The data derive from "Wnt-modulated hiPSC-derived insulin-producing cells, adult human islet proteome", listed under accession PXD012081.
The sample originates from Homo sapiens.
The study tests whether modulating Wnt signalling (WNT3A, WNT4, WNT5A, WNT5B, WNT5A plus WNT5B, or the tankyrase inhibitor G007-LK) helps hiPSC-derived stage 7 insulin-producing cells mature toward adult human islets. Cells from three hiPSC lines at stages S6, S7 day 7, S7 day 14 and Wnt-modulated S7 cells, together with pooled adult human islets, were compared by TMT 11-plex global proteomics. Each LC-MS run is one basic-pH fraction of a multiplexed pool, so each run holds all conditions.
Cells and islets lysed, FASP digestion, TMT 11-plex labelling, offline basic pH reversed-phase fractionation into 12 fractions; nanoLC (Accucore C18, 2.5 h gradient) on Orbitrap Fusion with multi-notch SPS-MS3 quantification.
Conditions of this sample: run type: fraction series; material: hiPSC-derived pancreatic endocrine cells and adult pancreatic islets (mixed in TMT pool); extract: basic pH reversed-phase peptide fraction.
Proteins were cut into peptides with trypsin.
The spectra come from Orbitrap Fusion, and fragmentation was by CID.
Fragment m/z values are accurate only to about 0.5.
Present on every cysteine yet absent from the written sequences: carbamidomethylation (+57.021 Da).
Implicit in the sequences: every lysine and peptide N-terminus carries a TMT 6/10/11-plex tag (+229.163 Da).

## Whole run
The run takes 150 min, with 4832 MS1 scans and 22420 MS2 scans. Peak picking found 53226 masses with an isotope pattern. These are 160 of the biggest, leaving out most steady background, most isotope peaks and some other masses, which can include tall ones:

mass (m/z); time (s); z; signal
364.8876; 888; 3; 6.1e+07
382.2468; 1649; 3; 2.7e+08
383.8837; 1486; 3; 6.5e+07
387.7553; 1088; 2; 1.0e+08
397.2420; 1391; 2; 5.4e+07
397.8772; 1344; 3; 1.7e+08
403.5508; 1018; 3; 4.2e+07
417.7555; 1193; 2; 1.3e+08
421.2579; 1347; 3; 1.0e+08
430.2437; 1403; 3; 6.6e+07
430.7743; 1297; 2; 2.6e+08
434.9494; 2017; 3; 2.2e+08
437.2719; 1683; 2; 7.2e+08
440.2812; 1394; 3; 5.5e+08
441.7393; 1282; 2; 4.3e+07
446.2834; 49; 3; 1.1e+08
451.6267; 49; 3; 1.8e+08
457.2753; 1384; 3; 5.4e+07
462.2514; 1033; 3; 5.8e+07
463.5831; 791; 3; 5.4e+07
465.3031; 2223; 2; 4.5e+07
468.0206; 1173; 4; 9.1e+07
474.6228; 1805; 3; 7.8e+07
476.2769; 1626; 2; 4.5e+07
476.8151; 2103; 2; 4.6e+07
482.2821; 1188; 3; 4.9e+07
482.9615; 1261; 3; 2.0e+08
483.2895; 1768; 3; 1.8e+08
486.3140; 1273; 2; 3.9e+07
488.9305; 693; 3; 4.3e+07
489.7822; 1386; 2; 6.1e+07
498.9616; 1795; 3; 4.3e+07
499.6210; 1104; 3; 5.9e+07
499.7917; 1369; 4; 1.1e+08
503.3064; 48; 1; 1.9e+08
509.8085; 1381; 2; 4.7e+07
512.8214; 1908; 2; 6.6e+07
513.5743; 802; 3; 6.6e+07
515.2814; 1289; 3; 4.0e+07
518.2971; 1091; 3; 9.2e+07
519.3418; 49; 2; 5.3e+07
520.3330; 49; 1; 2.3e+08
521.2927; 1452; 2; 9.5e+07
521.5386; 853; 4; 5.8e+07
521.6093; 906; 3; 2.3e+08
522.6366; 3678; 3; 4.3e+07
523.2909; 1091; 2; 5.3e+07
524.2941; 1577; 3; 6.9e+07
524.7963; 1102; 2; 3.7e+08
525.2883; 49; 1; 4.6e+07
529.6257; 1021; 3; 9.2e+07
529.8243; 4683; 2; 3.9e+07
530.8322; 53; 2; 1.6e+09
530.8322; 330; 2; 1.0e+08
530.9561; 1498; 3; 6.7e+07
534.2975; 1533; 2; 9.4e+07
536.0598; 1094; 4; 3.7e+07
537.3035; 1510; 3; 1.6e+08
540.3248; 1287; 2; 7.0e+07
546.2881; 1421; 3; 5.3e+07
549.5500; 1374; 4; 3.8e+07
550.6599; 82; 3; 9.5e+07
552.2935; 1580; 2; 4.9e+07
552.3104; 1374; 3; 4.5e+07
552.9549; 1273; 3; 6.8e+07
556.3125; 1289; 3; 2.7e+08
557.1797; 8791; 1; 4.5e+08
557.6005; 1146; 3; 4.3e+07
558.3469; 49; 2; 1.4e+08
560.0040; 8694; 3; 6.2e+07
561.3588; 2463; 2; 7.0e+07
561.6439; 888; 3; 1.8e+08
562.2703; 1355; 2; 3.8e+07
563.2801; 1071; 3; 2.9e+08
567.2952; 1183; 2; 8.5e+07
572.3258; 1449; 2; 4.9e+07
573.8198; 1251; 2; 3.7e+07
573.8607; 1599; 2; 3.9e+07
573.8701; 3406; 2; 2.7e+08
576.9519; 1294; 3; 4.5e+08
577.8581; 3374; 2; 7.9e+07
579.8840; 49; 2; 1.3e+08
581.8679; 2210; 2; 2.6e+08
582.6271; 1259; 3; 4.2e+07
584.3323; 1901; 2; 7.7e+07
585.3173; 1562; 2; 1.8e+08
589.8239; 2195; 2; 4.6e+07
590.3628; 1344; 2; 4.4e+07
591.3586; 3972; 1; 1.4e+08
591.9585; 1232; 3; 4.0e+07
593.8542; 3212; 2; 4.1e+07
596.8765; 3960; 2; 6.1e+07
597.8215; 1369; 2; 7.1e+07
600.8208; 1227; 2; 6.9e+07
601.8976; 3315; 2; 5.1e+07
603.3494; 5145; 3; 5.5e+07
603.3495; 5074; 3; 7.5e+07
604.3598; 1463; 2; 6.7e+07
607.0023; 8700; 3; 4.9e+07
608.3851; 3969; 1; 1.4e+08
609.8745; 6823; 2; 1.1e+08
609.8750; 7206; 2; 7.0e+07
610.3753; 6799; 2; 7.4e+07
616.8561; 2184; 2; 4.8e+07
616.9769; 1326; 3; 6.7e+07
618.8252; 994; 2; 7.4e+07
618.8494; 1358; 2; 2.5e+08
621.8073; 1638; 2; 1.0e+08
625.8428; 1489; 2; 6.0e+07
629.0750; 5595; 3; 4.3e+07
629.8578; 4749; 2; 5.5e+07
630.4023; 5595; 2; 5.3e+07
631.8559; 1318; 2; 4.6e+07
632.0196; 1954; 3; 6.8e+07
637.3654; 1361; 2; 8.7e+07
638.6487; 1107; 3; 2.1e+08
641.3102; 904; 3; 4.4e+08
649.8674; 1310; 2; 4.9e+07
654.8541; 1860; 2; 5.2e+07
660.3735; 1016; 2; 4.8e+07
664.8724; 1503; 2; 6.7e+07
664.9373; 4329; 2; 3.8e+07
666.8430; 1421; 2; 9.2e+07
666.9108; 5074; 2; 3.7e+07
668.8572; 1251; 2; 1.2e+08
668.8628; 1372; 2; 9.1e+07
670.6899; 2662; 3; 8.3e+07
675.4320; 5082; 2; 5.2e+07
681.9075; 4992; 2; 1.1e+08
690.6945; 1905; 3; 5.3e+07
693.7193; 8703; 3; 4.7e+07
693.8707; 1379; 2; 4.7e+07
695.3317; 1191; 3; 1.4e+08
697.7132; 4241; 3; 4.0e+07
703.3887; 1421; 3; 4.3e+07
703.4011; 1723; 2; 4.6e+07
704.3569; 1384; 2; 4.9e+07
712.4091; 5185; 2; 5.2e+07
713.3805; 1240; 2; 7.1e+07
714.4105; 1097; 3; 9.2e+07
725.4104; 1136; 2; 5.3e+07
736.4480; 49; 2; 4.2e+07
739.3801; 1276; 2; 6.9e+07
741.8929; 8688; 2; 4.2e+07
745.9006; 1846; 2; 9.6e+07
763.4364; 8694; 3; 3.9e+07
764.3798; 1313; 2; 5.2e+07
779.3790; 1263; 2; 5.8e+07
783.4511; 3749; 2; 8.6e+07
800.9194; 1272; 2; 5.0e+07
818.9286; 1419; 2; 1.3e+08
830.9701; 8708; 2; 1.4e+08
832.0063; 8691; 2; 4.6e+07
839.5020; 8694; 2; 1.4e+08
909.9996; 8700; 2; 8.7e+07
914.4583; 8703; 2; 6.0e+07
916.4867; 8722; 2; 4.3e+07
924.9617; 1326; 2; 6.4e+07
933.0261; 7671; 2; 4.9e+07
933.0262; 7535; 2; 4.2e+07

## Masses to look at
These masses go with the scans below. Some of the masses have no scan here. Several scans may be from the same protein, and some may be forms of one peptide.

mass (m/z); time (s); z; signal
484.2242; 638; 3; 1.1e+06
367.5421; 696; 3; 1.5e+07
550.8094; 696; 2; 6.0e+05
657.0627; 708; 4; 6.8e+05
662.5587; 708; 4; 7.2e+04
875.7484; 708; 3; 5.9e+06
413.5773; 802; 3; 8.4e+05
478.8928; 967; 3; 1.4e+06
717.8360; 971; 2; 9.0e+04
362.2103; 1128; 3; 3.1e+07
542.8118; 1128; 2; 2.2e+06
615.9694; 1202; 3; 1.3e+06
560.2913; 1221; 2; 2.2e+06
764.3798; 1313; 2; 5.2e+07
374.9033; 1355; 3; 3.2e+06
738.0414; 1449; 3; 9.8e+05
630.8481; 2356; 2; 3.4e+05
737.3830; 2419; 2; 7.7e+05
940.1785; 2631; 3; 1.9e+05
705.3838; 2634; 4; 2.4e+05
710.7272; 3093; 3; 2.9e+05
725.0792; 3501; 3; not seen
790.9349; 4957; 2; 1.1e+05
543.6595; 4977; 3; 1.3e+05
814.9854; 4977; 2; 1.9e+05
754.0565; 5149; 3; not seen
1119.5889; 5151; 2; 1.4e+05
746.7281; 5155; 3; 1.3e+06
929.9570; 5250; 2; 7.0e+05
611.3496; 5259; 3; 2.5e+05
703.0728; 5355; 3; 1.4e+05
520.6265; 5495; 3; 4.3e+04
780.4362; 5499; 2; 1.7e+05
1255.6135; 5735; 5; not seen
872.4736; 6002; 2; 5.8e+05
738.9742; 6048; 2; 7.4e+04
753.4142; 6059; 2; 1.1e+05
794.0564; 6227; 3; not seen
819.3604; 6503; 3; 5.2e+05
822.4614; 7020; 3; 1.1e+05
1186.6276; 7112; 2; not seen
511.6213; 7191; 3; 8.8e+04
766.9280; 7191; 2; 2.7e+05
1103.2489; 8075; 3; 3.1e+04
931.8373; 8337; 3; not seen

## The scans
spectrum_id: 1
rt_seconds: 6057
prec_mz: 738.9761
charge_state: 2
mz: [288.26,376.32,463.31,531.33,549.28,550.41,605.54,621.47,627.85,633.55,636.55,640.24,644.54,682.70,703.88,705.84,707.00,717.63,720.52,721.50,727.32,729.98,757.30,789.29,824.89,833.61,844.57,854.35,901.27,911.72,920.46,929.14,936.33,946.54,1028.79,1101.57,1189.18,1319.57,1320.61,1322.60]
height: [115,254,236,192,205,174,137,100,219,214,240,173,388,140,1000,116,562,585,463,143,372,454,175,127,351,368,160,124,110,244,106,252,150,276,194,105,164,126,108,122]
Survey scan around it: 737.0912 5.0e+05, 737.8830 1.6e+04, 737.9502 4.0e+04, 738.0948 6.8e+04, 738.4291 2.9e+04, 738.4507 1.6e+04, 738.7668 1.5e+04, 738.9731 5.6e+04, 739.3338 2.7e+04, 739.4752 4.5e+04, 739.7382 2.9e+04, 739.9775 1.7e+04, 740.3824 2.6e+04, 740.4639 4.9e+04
Call: STIIISGISK
How sure: 0.99
Runners-up: none in contention
Annotation: [(376.32, "y1"), (463.31, "y2"), (531.33, "b3"), (633.55, "y4"), (644.54, "b4"), (720.52, "y5"), (721.50, "y5 isotope"), (729.98, "precursor-H2O++"), (833.61, "y6"), (844.57, "b6"), (946.54, "y7"), (1101.57, "b9")]

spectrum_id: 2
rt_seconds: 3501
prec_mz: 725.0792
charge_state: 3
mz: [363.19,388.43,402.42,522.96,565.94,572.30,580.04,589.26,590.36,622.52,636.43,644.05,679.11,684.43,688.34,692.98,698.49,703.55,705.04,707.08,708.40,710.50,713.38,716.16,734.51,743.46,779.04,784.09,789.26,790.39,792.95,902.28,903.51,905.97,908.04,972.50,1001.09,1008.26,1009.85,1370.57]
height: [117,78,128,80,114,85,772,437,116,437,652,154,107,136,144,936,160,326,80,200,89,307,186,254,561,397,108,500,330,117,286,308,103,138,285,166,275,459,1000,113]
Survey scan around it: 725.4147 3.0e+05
Call: ESKPSGNILTVPETSR
How sure: 0.99
Runners-up: none in contention
Annotation: [(363.19, "y3"), (402.42, "b3++"), (522.96, "b6++"), (572.30, "y5-NH3"), (580.04, "b7++"), (589.26, "y5"), (590.36, "y5 isotope"), (636.43, "b8++"), (688.34, "y6"), (692.98, "b9++"), (734.51, "b10-H2O++"), (743.46, "b10++"), (784.09, "b11-H2O++"), (789.26, "y7"), (790.39, "y7 isotope"), (792.95, "b11++"), (902.28, "y8"), (905.97, "b13++"), (908.04, "y15++"), (1370.57, "y13")]

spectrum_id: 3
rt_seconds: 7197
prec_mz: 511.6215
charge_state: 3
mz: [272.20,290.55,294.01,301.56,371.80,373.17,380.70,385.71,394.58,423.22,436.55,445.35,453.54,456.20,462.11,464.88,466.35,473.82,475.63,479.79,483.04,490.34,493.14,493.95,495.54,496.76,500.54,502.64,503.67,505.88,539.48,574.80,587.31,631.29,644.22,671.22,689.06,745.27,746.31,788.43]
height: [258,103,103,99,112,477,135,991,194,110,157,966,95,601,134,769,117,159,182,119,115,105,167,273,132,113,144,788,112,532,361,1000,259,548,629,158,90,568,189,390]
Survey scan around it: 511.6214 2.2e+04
Call: LVCSVTGMALPR
How sure: 0.99
Runners-up: none in contention
Annotation: [(272.20, "y2"), (373.17, "y7++"), (423.22, "y8++"), (445.35, "b6++"), (456.20, "y4"), (464.88, "b7-H2O++"), (466.35, "y9++"), (473.82, "b7++"), (505.88, "precursor-H2O+++"), (539.48, "b8++"), (574.80, "b9++"), (587.31, "y5"), (631.29, "b10++"), (644.22, "y6"), (745.27, "y7"), (746.31, "y7 isotope"), (788.43, "b5")]

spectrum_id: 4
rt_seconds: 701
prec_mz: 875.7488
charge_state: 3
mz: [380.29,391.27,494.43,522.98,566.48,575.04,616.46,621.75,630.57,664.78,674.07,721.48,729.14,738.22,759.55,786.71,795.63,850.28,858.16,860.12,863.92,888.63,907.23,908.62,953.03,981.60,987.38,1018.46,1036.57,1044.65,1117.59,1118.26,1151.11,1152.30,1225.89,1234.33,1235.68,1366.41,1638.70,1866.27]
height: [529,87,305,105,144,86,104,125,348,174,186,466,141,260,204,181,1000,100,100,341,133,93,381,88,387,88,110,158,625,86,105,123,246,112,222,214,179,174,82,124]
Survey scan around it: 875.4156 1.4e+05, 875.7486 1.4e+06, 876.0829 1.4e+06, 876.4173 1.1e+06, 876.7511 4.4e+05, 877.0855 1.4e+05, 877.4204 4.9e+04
Call: KGDVEGSQSQDEGEGSGESER
How sure: 0.99
Runners-up: none in contention
Annotation: [(380.29, "b3++"), (391.27, "y3"), (494.43, "b5++"), (522.98, "b6++"), (566.48, "b7++"), (616.46, "a2"), (630.57, "b8++"), (674.07, "b9++"), (721.48, "y7"), (729.14, "b10-H2O++"), (738.22, "b10++"), (759.55, "b3"), (795.63, "b11++"), (850.28, "y8"), (860.12, "b12++"), (888.63, "b13++"), (907.23, "y9"), (953.03, "b14++"), (981.60, "b15++"), (987.38, "b5"), (1018.46, "y10-H2O"), (1036.57, "y10"), (1044.65, "b6"), (1118.26, "b18++"), (1225.89, "b20++"), (1366.41, "y13"), (1638.70, "y16")]

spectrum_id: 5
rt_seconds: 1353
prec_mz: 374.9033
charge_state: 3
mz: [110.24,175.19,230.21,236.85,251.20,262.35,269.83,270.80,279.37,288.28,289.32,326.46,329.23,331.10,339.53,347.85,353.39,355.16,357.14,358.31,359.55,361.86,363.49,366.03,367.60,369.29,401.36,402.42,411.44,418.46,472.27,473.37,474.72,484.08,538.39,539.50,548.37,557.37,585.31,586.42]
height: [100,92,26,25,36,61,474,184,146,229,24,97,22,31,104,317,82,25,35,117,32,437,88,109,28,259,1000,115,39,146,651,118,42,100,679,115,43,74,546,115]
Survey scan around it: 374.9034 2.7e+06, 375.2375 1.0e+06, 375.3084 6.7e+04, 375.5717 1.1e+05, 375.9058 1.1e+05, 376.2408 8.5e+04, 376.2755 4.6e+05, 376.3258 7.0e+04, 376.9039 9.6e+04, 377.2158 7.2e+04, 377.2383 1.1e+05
Call: QNIHLIR
How sure: 0.99
Runners-up: none in contention
Annotation: [(110.24, "immonium H"), (175.19, "y1"), (269.83, "y4++"), (288.28, "y2"), (326.46, "y5++"), (358.31, "b1"), (361.86, "b4++"), (369.29, "precursor-H2O+++"), (401.36, "y3"), (402.42, "y3 isotope"), (418.46, "b5++"), (472.27, "b2"), (473.37, "b2 isotope"), (538.39, "y4"), (539.50, "y4 isotope"), (557.37, "a3"), (585.31, "b3"), (586.42, "b3 isotope")]

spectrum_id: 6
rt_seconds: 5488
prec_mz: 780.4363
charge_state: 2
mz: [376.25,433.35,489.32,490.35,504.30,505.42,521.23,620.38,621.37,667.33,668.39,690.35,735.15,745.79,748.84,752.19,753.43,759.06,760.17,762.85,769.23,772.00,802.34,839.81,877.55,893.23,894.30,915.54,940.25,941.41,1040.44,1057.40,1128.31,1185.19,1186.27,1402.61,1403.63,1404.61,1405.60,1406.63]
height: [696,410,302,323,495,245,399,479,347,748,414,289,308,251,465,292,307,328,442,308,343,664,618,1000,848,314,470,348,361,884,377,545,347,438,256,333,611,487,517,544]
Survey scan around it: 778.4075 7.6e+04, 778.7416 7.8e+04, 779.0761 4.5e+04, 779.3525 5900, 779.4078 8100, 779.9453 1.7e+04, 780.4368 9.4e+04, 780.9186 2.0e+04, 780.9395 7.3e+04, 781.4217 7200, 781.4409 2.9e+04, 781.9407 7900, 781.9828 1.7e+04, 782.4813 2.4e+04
Call: GSFVCIYAGK
How sure: 0.99
Runners-up: none in contention
Annotation: [(376.25, "y1"), (433.35, "y2"), (504.30, "y3"), (521.23, "b3"), (620.38, "b4"), (667.33, "y4"), (668.39, "y4 isotope")]

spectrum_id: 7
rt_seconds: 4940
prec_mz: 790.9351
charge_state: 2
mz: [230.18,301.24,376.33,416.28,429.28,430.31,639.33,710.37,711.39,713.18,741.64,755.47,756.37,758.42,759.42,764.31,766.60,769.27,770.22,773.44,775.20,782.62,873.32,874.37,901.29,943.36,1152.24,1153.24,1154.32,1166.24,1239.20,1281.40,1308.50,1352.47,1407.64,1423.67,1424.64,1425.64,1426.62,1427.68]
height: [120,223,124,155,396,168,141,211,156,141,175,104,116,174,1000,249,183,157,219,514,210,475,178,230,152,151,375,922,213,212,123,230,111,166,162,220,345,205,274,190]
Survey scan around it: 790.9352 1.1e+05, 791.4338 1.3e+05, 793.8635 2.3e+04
Call: AQPLAYYEAAVR
How sure: 0.99
Runners-up: none in contention
Annotation: [(301.24, "b1"), (416.28, "y4"), (429.28, "b2"), (639.33, "b4"), (710.37, "b5"), (873.32, "b6"), (1152.24, "y10")]

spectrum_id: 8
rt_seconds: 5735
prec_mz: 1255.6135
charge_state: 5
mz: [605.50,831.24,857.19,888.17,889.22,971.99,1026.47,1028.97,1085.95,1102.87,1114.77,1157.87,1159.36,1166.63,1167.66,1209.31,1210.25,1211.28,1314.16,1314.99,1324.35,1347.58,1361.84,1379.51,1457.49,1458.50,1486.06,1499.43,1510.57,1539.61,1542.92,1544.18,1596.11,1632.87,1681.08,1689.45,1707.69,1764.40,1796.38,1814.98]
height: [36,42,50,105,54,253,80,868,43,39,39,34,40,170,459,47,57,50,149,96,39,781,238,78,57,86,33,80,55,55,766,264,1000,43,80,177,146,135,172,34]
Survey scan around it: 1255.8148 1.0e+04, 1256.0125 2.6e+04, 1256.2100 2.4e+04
Call: unassigned

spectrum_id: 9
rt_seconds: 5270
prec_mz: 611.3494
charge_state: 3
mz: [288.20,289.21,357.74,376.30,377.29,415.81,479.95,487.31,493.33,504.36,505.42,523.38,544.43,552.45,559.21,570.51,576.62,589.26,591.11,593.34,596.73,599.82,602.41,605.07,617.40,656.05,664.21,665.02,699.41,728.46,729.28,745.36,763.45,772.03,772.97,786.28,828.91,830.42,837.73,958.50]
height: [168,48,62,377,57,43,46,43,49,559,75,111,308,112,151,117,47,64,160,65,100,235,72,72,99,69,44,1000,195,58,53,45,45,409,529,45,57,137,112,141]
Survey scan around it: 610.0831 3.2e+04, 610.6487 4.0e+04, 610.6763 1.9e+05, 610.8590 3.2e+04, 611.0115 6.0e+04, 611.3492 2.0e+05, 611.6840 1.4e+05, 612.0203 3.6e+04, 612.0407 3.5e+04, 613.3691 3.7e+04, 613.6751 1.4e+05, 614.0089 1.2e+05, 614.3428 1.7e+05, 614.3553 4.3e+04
Call: QVLEMQEQLQK
How sure: 0.99
Runners-up: none in contention
Annotation: [(376.30, "y1"), (377.29, "y1 isotope"), (415.81, "b5++"), (479.95, "b6++"), (487.31, "y2-NH3"), (504.36, "y2"), (505.42, "y2 isotope"), (544.43, "b7++"), (552.45, "b3-H2O"), (570.51, "b3"), (617.40, "y3"), (665.02, "b9++"), (699.41, "b4"), (728.46, "y4-NH3"), (745.36, "y4"), (830.42, "b5"), (958.50, "b6")]

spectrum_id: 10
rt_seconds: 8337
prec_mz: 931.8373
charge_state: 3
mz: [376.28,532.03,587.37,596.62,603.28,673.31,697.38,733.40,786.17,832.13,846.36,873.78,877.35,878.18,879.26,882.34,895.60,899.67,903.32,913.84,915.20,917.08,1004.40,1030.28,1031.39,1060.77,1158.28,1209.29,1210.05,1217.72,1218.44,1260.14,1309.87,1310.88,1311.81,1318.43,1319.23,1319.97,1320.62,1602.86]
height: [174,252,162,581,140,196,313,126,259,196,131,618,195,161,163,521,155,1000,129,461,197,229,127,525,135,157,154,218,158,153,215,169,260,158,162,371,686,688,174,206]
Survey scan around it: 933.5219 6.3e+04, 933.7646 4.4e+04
Call: ESLNLEDQIESDESELKK
How sure: 0.99
Runners-up: none in contention
Annotation: [(376.28, "y1"), (532.03, "y5++"), (596.62, "y6++"), (673.31, "b4"), (697.38, "y8++"), (733.40, "y2"), (786.17, "b5"), (846.36, "y3"), (882.34, "y11++"), (915.20, "b6"), (1004.40, "y13++"), (1030.28, "b7"), (1031.39, "b7 isotope"), (1060.77, "y14++"), (1158.28, "b8"), (1209.29, "b17++ or y17-H2O++"), (1218.44, "y17++"), (1602.86, "b12")]

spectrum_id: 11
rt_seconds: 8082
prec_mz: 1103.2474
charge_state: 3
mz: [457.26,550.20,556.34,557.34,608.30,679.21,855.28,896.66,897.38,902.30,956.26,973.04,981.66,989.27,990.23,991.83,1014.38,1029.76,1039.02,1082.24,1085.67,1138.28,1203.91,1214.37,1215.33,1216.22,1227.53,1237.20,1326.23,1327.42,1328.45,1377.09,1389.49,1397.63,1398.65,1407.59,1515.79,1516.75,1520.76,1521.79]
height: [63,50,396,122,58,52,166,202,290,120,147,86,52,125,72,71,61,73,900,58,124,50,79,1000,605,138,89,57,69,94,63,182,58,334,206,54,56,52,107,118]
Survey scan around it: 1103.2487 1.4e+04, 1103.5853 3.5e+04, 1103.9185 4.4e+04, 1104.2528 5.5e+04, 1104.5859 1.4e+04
Call: NLVPTTPGESTAPAQVSTLPQSPAALSSSNR
How sure: 0.90
Runners-up: none in contention
Annotation: [(457.26, "b2"), (550.20, "y5"), (556.34, "b3"), (557.34, "b3 isotope"), (855.28, "b6"), (897.38, "b16++"), (902.30, "y9"), (956.26, "y19++"), (989.27, "y10"), (990.23, "y10 isotope"), (991.83, "y20++"), (1039.02, "b19-H2O++ or b19-NH3++"), (1085.67, "y22++"), (1203.91, "b22++"), (1214.37, "y12"), (1215.33, "y12 isotope"), (1227.53, "y25++"), (1327.42, "y13"), (1328.45, "y13 isotope"), (1377.09, "y28++"), (1397.63, "b12"), (1398.65, "b12 isotope")]

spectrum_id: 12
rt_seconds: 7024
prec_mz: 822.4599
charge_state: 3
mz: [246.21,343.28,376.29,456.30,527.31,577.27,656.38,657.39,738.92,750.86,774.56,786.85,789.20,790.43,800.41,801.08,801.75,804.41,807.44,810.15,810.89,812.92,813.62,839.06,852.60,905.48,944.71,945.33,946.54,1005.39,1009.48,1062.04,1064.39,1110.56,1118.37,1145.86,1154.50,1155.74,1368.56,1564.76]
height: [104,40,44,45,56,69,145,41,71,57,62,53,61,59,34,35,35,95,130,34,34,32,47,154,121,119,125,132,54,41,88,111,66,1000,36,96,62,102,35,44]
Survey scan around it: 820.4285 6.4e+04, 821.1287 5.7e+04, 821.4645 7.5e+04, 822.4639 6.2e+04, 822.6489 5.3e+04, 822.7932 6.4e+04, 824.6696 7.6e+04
Call: LLAEPVPGIKAEPDESN(+0.98)AR
How sure: 0.99
Runners-up: none in contention
Annotation: [(246.21, "y2"), (343.28, "b1"), (456.30, "b2"), (527.31, "b3"), (577.27, "y5"), (656.38, "b4"), (657.39, "b4 isotope"), (738.92, "b10++"), (774.56, "b11++"), (789.20, "y7"), (807.44, "y13++"), (839.06, "b12++"), (852.60, "b6"), (905.48, "y15++"), (945.33, "b14++"), (1005.39, "y17++"), (1009.48, "b15++"), (1062.04, "y18++"), (1110.56, "b17++"), (1145.86, "b18++")]

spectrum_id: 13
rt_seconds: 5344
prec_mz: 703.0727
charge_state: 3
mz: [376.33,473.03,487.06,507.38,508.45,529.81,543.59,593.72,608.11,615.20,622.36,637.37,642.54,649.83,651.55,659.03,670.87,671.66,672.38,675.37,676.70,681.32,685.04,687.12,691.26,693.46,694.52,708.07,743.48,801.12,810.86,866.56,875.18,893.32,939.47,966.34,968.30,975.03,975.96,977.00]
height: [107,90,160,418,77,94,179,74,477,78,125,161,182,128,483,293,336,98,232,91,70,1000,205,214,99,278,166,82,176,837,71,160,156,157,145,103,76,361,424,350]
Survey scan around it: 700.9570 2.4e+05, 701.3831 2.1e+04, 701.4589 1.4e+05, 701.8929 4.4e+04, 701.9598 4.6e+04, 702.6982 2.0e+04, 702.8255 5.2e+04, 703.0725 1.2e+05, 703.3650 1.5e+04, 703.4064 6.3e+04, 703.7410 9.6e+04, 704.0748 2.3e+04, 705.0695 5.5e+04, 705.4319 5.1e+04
Call: EQQKLESIADMK
How sure: 0.99
Runners-up: none in contention
Annotation: [(376.33, "y1"), (487.06, "b2 or b4++"), (507.38, "y2"), (508.45, "y2 isotope"), (543.59, "b5++"), (608.11, "b6++"), (615.20, "b3"), (622.36, "y3"), (642.54, "b7-H2O++"), (651.55, "b7++"), (675.37, "y4-H2O"), (693.46, "y4"), (694.52, "y4 isotope"), (708.07, "b8++"), (743.48, "b9++"), (801.12, "b10++"), (810.86, "y10++"), (875.18, "y11++"), (893.32, "y6")]

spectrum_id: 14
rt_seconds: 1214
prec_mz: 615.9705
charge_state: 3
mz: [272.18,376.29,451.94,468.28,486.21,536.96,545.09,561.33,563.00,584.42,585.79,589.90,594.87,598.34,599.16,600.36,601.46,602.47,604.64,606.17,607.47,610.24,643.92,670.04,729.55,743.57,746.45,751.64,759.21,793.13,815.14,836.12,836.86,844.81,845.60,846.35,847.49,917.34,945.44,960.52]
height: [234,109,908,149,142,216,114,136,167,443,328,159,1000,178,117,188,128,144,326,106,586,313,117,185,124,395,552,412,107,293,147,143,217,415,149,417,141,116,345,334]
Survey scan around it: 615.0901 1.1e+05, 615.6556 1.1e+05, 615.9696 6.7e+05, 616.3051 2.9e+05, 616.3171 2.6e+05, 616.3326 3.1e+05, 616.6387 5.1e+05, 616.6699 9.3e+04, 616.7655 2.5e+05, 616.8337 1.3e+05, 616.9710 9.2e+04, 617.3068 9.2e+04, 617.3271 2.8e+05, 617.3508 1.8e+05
Call: DSEREGQGYSFVSR
How sure: 0.99
Runners-up: none in contention
Annotation: [(545.09, "b8++"), (561.33, "b3"), (610.24, "precursor-H2O+++"), (670.04, "b10++"), (743.57, "b11++"), (751.64, "y13++"), (793.13, "b12++"), (836.86, "b13++"), (846.35, "b5"), (847.49, "b5 isotope")]

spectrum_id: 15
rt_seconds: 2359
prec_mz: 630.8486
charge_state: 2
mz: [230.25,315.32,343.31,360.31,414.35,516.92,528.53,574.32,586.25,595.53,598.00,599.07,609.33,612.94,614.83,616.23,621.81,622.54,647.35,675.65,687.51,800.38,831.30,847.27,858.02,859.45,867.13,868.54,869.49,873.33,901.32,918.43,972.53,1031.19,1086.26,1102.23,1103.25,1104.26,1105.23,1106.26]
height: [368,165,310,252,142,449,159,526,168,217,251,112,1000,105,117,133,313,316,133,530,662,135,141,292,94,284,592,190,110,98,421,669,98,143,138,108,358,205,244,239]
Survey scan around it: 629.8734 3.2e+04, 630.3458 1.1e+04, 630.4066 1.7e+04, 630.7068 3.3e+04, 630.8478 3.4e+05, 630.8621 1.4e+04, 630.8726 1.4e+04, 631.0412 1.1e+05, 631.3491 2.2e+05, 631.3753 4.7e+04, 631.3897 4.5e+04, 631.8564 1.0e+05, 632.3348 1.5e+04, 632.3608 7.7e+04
Call: IAGGFPEANR
How sure: 0.99
Runners-up: none in contention
Annotation: [(315.32, "a1"), (343.31, "b1"), (360.31, "y3"), (414.35, "b2"), (528.53, "b4"), (586.25, "y5"), (621.81, "precursor-H2O++"), (675.65, "b5"), (847.27, "y8"), (901.32, "b7"), (918.43, "y9"), (972.53, "b8")]

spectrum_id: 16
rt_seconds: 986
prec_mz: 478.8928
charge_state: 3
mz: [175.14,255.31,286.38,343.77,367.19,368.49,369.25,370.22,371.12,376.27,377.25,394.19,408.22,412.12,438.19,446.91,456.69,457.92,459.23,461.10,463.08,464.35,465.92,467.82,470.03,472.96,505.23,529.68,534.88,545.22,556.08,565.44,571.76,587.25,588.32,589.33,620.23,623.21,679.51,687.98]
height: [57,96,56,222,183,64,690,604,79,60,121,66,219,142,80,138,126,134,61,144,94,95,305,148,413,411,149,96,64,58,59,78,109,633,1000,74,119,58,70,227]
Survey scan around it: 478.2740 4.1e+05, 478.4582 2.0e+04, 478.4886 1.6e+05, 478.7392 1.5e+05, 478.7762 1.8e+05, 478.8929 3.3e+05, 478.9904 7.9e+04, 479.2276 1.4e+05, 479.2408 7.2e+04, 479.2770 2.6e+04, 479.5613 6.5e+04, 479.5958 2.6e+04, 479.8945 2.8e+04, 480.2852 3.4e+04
Call: HFGDEDQAMR
How sure: 0.99
Runners-up: none in contention
Annotation: [(175.14, "y1"), (286.38, "b3++"), (343.77, "b4++"), (367.19, "b1"), (377.25, "y3"), (408.22, "b5++"), (456.69, "b6-H2O++"), (461.10, "y8++"), (465.92, "b6++"), (472.96, "precursor-H2O+++"), (505.23, "y4"), (529.68, "b7++"), (534.88, "y9++"), (565.44, "b8++"), (620.23, "y5")]

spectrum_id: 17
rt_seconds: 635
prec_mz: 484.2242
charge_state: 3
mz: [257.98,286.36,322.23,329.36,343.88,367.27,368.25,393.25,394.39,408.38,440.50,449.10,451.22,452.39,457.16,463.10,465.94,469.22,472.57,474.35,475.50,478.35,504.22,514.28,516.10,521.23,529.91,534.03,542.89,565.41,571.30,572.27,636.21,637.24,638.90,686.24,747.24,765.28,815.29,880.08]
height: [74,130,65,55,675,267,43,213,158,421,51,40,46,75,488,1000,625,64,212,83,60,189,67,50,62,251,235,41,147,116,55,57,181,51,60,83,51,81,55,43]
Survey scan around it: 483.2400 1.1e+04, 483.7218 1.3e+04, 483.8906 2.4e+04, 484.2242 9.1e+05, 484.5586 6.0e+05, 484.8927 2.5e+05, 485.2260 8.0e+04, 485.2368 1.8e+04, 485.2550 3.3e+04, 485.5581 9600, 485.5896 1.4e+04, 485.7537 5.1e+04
Against scan 16, the neutral mass is about 15.99 Da heavier. Shared peaks include that scan's b1, b3++, b4++, b5++, b6++, b7++ and b8++. Moved by the same mass, divided by the ion's charge: that scan's y3 to 393.25, y4 to 521.23, y5 to 636.21, y8++ to 469.22, y9++ to 542.89.
Call: HFGDEDQAM(+15.99)R
How sure: 0.99
Runners-up: none in contention
Annotation: [(286.36, "b3++"), (322.23, "y2"), (343.88, "b4++"), (367.27, "b1"), (368.25, "b1 isotope"), (393.25, "y3"), (408.38, "b5++"), (465.94, "b6++"), (469.22, "y8++"), (478.35, "precursor-H2O+++"), (504.22, "y4-NH3"), (514.28, "b2"), (521.23, "y4"), (529.91, "b7++"), (542.89, "y9++"), (565.41, "b8++"), (571.30, "b3"), (636.21, "y5"), (637.24, "y5 isotope"), (638.90, "b9++"), (686.24, "b4"), (765.28, "y6"), (815.29, "b5")]

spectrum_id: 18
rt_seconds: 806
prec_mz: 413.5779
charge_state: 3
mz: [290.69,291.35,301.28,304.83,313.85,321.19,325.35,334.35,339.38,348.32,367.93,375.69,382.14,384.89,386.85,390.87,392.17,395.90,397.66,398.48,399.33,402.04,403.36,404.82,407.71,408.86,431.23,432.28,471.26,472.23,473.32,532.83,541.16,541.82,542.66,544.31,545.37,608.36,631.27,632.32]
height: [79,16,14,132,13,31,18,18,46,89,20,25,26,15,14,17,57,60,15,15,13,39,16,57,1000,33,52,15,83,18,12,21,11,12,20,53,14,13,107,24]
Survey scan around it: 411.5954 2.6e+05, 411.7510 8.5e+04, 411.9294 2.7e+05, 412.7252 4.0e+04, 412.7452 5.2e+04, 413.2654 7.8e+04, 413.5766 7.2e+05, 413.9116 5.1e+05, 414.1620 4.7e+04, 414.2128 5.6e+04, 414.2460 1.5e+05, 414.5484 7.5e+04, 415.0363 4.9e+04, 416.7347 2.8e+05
Call: ALGHSIQQR
How sure: 0.65
Runners-up: none in contention
Annotation: [(304.83, "b4++"), (348.32, "b5++"), (407.71, "precursor-H2O+++"), (431.23, "y3"), (432.28, "y3 isotope"), (471.26, "b3"), (472.23, "b3 isotope"), (532.83, "b8++"), (544.31, "y4"), (545.37, "y4 isotope"), (631.27, "y5"), (632.32, "y5 isotope")]

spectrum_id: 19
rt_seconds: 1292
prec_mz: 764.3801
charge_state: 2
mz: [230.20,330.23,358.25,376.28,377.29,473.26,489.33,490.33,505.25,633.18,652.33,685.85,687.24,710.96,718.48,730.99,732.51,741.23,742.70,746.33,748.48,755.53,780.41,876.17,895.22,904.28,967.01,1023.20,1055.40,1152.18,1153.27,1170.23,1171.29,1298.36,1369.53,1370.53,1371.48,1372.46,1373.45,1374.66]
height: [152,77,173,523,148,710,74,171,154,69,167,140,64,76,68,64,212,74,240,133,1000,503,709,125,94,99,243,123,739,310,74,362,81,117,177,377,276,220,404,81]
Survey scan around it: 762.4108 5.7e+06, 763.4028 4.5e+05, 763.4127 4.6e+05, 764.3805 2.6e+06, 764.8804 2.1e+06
Call: NEQM(+15.99)M(+15.99)EQK
How sure: 0.80
Runners-up: none in contention
Annotation: [(358.25, "y1-H2O"), (376.28, "y1"), (377.29, "y1 isotope"), (473.26, "b2"), (633.18, "y3"), (748.48, "b4"), (755.53, "precursor-H2O++"), (780.41, "y4"), (895.22, "b5"), (1055.40, "y6")]

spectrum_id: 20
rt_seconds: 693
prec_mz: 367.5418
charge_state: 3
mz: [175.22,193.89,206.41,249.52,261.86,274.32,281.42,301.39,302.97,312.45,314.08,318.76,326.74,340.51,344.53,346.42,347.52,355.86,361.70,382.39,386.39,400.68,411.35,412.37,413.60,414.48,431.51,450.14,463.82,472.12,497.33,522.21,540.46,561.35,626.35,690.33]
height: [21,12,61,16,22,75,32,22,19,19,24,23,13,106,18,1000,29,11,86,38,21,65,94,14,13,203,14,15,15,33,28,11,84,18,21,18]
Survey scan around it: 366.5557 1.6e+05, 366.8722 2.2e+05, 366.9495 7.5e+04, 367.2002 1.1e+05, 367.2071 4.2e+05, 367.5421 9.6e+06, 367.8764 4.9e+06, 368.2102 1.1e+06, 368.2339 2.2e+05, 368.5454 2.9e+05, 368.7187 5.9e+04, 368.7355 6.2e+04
Call: AIM(+15.99)EHVR
How sure: 0.99
Runners-up: none in contention
Annotation: [(175.22, "y1"), (206.41, "y3++"), (274.32, "y2"), (301.39, "b1"), (361.70, "precursor-H2O+++"), (386.39, "a2"), (400.68, "y6++"), (411.35, "y3"), (412.37, "y3 isotope"), (414.48, "b2 or b5++"), (540.46, "y4")]

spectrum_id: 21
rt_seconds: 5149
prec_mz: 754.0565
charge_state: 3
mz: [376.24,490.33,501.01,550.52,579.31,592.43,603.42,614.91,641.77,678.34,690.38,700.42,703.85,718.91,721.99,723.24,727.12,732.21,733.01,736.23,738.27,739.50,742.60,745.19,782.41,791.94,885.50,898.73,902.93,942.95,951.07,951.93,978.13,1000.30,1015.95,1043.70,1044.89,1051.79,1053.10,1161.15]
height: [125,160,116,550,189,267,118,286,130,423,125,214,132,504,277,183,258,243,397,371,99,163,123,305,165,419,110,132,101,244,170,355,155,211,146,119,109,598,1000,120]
Call: not identified

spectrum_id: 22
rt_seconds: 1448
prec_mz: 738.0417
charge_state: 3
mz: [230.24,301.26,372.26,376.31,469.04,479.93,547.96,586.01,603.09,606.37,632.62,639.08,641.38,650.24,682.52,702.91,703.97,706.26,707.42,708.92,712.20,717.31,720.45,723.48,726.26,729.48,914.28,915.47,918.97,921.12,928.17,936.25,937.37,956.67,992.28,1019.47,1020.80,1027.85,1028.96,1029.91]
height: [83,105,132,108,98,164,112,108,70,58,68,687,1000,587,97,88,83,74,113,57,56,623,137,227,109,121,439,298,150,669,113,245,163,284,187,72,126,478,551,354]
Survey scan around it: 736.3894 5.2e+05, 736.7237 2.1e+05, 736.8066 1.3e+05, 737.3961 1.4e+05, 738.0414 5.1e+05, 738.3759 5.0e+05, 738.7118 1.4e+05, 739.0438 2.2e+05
Call: AAPTAASDQPDSAATTEK and a sodium ion in place of a proton (+21.982 Da), position not fixed by the fragments
How sure: 0.90
Runners-up: none in contention
Annotation: [(301.26, "b1"), (372.26, "b2"), (376.31, "y1"), (469.04, "y7++"), (586.01, "y9++"), (606.37, "y3"), (639.08, "b11++"), (641.38, "b5"), (650.24, "y10++"), (682.52, "b12++"), (707.42, "y4"), (708.92, "b13-H2O++"), (918.97, "b17++"), (921.12, "y16++"), (956.67, "y17++")]

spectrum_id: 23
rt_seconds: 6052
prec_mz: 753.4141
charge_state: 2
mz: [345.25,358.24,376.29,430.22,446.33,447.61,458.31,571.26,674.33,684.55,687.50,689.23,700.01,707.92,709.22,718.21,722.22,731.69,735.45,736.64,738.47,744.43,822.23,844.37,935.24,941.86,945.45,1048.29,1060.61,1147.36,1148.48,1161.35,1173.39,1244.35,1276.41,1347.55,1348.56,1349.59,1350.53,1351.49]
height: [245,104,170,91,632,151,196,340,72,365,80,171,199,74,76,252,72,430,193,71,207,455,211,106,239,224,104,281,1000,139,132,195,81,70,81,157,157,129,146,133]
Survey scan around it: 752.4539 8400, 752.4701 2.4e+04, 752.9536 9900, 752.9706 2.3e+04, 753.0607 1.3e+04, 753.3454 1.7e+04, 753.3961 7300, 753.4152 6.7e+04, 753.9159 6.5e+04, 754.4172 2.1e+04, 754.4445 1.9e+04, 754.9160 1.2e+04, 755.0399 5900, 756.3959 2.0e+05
Call: DILLCTDIASR
How sure: 0.99
Runners-up: none in contention
Annotation: [(345.25, "b1"), (430.22, "a2"), (446.33, "y4"), (458.31, "b2"), (571.26, "b3"), (684.55, "b4"), (744.43, "precursor-H2O++"), (822.23, "y7"), (844.37, "b5"), (935.24, "y8"), (945.45, "b6"), (1048.29, "y9"), (1060.61, "b7"), (1161.35, "y10"), (1173.39, "b8"), (1244.35, "b9")]

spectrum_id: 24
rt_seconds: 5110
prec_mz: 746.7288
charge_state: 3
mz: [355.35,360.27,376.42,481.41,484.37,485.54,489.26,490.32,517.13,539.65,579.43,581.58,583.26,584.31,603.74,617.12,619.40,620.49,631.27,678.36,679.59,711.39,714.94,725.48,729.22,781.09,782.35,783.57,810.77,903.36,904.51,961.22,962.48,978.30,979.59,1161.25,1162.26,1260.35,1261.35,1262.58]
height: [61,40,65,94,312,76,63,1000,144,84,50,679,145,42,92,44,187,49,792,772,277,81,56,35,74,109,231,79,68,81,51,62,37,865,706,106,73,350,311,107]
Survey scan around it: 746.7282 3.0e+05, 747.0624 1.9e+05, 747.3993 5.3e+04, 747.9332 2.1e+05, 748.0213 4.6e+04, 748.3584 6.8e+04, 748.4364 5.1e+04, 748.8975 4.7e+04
Call: EGYVPQEEVPVYENK
How sure: 0.99
Runners-up: none in contention
Annotation: [(376.42, "y1"), (490.32, "y2"), (517.13, "b7++"), (539.65, "y7++"), (579.43, "b3"), (581.58, "b8++"), (603.74, "y8++"), (619.40, "y3"), (620.49, "y3 isotope"), (631.27, "b9++"), (678.36, "b4"), (781.09, "y11++"), (782.35, "y4"), (903.36, "b6"), (904.51, "b6 isotope"), (978.30, "y6"), (1161.25, "b8"), (1162.26, "b8 isotope"), (1260.35, "b9"), (1261.35, "b9 isotope")]

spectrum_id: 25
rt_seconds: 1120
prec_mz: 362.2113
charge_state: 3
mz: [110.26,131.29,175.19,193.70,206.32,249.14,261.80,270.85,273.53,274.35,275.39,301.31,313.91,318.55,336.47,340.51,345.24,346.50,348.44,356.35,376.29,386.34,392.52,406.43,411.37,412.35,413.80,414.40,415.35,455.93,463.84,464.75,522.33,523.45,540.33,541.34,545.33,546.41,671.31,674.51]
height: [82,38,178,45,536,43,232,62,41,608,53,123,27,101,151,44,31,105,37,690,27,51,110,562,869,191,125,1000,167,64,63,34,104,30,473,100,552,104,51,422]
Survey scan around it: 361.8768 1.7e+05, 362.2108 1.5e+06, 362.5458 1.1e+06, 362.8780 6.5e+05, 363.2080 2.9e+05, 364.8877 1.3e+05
Against scan 20, this peptide measures about 15.99 Da lighter. The peaks in common include that scan's b1, y1, y2, y3, y3++ and y4.
Call: AIMEHVR
How sure: 0.90
Runners-up: none in contention
Annotation: [(110.26, "immonium H"), (175.19, "y1"), (206.32, "y3++"), (261.80, "y4-H2O++"), (270.85, "y4++"), (274.35, "y2"), (301.31, "b1"), (336.47, "y5++"), (356.35, "precursor-H2O+++"), (386.34, "a2"), (406.43, "b5++"), (411.37, "y3"), (412.35, "y3 isotope"), (414.40, "b2"), (415.35, "b2 isotope"), (455.93, "b6++"), (522.33, "y4-H2O"), (523.45, "y4-H2O isotope"), (540.33, "y4"), (541.34, "y4 isotope"), (545.33, "b3"), (546.41, "b3 isotope"), (671.31, "y5"), (674.51, "b4")]

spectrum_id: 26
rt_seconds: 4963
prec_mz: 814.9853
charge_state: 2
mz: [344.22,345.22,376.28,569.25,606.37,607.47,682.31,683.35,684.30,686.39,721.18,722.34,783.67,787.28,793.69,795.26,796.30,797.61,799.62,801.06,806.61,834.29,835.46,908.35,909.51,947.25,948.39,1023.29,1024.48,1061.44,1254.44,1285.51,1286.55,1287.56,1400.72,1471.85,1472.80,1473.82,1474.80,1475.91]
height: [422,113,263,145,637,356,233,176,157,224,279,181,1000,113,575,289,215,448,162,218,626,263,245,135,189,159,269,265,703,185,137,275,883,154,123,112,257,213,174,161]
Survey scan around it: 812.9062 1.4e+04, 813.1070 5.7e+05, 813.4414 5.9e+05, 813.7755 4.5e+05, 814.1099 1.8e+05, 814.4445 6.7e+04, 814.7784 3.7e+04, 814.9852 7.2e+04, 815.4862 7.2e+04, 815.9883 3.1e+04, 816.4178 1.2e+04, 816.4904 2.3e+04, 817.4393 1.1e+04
Call: NPQLIIDTEK
How sure: 0.99
Runners-up: none in contention
Annotation: [(344.22, "b1"), (376.28, "y1"), (569.25, "b3"), (606.37, "y3"), (682.31, "b4"), (721.18, "y4"), (795.26, "b5"), (834.29, "y5"), (908.35, "b6"), (947.25, "y6"), (1023.29, "b7"), (1285.51, "y9")]

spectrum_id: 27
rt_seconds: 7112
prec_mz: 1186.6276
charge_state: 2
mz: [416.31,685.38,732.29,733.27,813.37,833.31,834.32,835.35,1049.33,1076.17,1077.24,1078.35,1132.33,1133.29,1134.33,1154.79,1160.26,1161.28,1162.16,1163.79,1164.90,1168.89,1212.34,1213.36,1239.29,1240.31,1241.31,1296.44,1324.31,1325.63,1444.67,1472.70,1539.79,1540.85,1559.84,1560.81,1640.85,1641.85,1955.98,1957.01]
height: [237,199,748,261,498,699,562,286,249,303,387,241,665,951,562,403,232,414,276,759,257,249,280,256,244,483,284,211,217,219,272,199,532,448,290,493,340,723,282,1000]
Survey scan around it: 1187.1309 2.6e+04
Call: TQLLQPADENWDPTGTK
How sure: 0.60
Runners-up: none in contention
Annotation: [(685.38, "b4"), (732.29, "y5"), (733.27, "y5 isotope"), (813.37, "b5"), (1444.67, "y11-H2O"), (1559.84, "y12"), (1640.85, "b12")]

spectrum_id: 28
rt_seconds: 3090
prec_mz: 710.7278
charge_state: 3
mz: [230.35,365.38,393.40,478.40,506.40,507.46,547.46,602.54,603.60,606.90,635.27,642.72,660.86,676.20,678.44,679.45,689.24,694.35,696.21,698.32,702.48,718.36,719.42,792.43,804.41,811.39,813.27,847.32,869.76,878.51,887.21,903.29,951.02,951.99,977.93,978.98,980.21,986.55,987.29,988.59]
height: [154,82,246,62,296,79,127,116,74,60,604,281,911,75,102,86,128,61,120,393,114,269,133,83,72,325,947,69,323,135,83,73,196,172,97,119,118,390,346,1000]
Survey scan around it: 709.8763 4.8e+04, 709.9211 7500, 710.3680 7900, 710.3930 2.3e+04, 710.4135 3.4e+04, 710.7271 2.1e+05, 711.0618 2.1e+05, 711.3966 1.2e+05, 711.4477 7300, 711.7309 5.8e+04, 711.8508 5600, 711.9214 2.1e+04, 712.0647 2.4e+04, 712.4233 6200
Call: YLPDEKDTYGNK
How sure: 0.99
Runners-up: none in contention
Annotation: [(365.38, "a1"), (393.40, "b1"), (478.40, "a2"), (506.40, "b2"), (507.46, "b2 isotope"), (547.46, "y3"), (642.72, "y7++"), (660.86, "b7++"), (718.36, "b4"), (719.42, "b4 isotope"), (792.43, "b9++"), (811.39, "y5"), (813.27, "y10++"), (847.32, "b5"), (869.76, "y11++")]

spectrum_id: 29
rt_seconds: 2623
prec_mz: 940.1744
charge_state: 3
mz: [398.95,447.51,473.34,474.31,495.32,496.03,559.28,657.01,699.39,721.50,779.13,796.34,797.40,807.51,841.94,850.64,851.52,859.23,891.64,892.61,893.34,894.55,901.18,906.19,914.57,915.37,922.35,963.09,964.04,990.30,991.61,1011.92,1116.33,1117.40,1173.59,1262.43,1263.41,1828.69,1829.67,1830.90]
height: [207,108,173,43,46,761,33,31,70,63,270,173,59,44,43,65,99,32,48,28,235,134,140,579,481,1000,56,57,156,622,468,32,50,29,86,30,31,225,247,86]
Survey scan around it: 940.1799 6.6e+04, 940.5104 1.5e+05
Call: KEEAEAPVEDGSQPPPPEPK
How sure: 0.99
Runners-up: none in contention
Annotation: [(398.95, "y5++"), (447.51, "y6++"), (473.34, "y2"), (474.31, "y2 isotope"), (496.03, "y7++"), (559.28, "a1"), (657.01, "b8++"), (721.50, "b9++"), (779.13, "b10++"), (796.34, "y5"), (797.40, "y5 isotope"), (807.51, "b11++"), (841.94, "b12-H2O++"), (850.64, "b12++"), (893.34, "y6"), (906.19, "b13-H2O++ or b13-NH3++"), (915.37, "b13++"), (990.30, "y7"), (1011.92, "b15++"), (1173.59, "b18++"), (1262.43, "y10"), (1828.69, "b13"), (1829.67, "b13 isotope")]

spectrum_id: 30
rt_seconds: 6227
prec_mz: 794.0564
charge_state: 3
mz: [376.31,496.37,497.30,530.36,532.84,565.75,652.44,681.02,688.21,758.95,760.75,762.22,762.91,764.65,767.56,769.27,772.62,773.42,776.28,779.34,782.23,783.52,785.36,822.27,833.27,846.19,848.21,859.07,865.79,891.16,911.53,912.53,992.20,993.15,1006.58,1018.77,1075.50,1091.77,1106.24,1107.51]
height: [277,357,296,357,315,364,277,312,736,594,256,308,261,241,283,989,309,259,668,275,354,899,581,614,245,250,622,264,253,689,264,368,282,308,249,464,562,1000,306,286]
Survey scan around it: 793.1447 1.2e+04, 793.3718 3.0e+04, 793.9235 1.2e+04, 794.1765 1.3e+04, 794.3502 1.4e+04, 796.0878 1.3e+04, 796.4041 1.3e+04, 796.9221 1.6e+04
Call: GSDDELFLGGSNQDSVQGLGR
How sure: 0.60
Runners-up: none in contention
Annotation: [(767.56, "y15++"), (833.27, "b14++"), (846.19, "b6"), (993.15, "b7"), (1018.77, "b18++"), (1106.24, "b8")]

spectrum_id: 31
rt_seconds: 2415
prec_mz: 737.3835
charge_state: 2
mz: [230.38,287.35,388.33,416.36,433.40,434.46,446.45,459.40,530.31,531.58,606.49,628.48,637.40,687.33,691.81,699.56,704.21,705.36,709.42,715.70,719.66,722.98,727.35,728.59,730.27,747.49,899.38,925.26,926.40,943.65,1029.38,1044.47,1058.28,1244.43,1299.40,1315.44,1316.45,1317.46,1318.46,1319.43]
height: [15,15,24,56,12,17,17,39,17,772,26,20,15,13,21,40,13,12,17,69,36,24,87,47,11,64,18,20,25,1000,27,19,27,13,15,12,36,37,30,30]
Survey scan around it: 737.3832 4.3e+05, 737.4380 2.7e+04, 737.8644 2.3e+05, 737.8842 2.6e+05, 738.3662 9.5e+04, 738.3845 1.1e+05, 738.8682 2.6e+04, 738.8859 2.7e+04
Call: GEDPVPTCLTR
How sure: 0.99
Runners-up: none in contention
Annotation: [(388.33, "a2"), (416.36, "b2"), (531.58, "b3"), (628.48, "b4"), (699.56, "a5"), (727.35, "b5"), (747.49, "y6"), (943.65, "y8")]

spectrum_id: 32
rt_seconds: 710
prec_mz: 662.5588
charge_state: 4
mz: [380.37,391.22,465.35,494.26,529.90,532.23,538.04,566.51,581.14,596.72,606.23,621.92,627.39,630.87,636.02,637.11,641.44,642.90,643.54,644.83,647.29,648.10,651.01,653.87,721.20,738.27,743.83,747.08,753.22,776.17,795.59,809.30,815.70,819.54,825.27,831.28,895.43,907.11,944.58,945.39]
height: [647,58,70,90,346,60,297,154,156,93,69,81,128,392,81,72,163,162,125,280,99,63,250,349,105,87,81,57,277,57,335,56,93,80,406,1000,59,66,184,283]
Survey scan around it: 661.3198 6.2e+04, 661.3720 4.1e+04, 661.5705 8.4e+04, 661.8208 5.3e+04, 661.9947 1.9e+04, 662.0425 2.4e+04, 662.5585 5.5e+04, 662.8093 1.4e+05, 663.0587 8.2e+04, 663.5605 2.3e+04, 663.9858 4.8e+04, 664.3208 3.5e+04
Relative to scan 4, the neutral mass is about 21.98 Da heavier. Shared peaks include that scan's b3++, b5++, b7++, b10++, b11++, y3 and y7.
Call: KGDVEGSQSQDEGEGSGESER with a sodium ion in place of a proton (+21.982 Da); the site is not settled
How sure: 0.90
Runners-up: none in contention
Annotation: [(380.37, "b3++"), (391.22, "y3"), (465.35, "y9++"), (494.26, "b5++"), (529.90, "y10++"), (566.51, "b7++"), (627.39, "b2-NH3"), (647.29, "y6-NH3"), (721.20, "y7"), (738.27, "b10++"), (795.59, "b11++"), (831.28, "y16++"), (895.43, "y17++")]

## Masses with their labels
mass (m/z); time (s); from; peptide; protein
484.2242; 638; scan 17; HFGDEDQAM(+15.99)R; NLRP2 (or a close relative)
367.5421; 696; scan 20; AIM(+15.99)EHVR; CPA2
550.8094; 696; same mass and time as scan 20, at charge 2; AIM(+15.99)EHVR; CPA2
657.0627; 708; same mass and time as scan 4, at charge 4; KGDVEGSQSQDEGEGSGESER; SMC3
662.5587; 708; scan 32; KGDVEGSQSQDEGEGSGESER with a sodium ion in place of a proton (+21.982 Da); the site is not settled; SMC3
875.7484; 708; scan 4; KGDVEGSQSQDEGEGSGESER; SMC3
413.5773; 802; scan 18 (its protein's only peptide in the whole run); ALGHSIQQR (uncertain); CCDC51, if the peptide is right (rests on one peptide)
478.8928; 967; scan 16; HFGDEDQAMR; NLRP2 (or a close relative)
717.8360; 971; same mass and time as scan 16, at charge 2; HFGDEDQAMR; NLRP2 (or a close relative)
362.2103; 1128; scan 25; AIMEHVR; CPA2
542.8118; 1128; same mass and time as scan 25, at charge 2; AIMEHVR; CPA2
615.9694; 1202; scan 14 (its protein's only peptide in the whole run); DSEREGQGYSFVSR; MPP2 (rests on one peptide)
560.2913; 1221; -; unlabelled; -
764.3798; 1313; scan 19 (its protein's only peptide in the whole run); NEQM(+15.99)M(+15.99)EQK (uncertain); GBP1, if the peptide is right (rests on one peptide)
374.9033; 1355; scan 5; QNIHLIR; RSL24D1
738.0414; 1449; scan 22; AAPTAASDQPDSAATTEK with a sodium ion in place of a proton (+21.982 Da) (unlocalised); PYM1
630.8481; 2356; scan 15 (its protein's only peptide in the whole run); IAGGFPEANR; PCSK5 (rests on one peptide)
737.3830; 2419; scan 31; GEDPVPTCLTR; NLRP2 (or a close relative)
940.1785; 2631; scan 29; KEEAEAPVEDGSQPPPPEPK; HYOU1
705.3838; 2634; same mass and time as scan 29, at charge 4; KEEAEAPVEDGSQPPPPEPK; HYOU1
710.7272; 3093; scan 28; YLPDEKDTYGNK; REL
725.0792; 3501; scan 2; ESKPSGNILTVPETSR; KDM6A
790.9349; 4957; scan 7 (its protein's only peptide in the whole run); AQPLAYYEAAVR; RPUSD2 (rests on one peptide)
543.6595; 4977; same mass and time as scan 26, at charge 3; NPQLIIDTEK; NLRP2
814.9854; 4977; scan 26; NPQLIIDTEK; NLRP2
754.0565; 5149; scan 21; unlabelled; -
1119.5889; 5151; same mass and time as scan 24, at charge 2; EGYVPQEEVPVYENK; PYM1
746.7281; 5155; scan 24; EGYVPQEEVPVYENK; PYM1
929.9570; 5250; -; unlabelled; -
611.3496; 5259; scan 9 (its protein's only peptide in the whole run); QVLEMQEQLQK; ATP6V0A2 (rests on one peptide)
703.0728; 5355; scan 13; EQQKLESIADMK; VPS45
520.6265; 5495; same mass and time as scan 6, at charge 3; GSFVCIYAGK; SETDB1
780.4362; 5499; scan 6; GSFVCIYAGK; SETDB1
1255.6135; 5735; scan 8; unlabelled; -
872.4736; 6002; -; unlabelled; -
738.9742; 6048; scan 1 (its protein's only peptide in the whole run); STIIISGISK; C2CD2 (rests on one peptide)
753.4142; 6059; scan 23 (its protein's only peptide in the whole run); DILLCTDIASR; DDX28 (rests on one peptide)
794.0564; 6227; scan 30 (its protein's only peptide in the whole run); GSDDELFLGGSNQDSVQGLGR (uncertain); HIC2, if the peptide is right (rests on one peptide)
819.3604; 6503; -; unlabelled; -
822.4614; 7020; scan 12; LLAEPVPGIKAEPDESN(+0.98)AR; UBE2N (or a close relative)
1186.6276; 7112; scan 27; TQLLQPADENWDPTGTK (uncertain); KDM6A (or a close relative), if the peptide is right
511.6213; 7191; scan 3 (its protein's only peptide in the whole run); LVCSVTGMALPR; RBPJ (rests on one peptide)
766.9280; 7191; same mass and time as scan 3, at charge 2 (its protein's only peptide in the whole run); LVCSVTGMALPR; RBPJ (rests on one peptide)
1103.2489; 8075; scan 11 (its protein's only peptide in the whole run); NLVPTTPGESTAPAQVSTLPQSPAALSSSNR; ZC3HAV1 (rests on one peptide)
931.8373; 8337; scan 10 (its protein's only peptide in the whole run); ESLNLEDQIESDESELKK; NUF2 (rests on one peptide)

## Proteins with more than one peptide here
- Scans 16, 17, 26 and 31: 3 peptides of NACHT, LRR and PYD domains-containing protein 2 (NLRP2, Q9NX02). These scans cover residues 371-380, 415-425 and 1038-1047 of its 1062 residues. 2 of the peptides could also come from a close relative.
- Scans 22 and 24: 2 peptides of Partner of Y14 and mago (PYM1, Q9BRP8). These scans cover residues 34-48 and 133-150 of its 204 residues.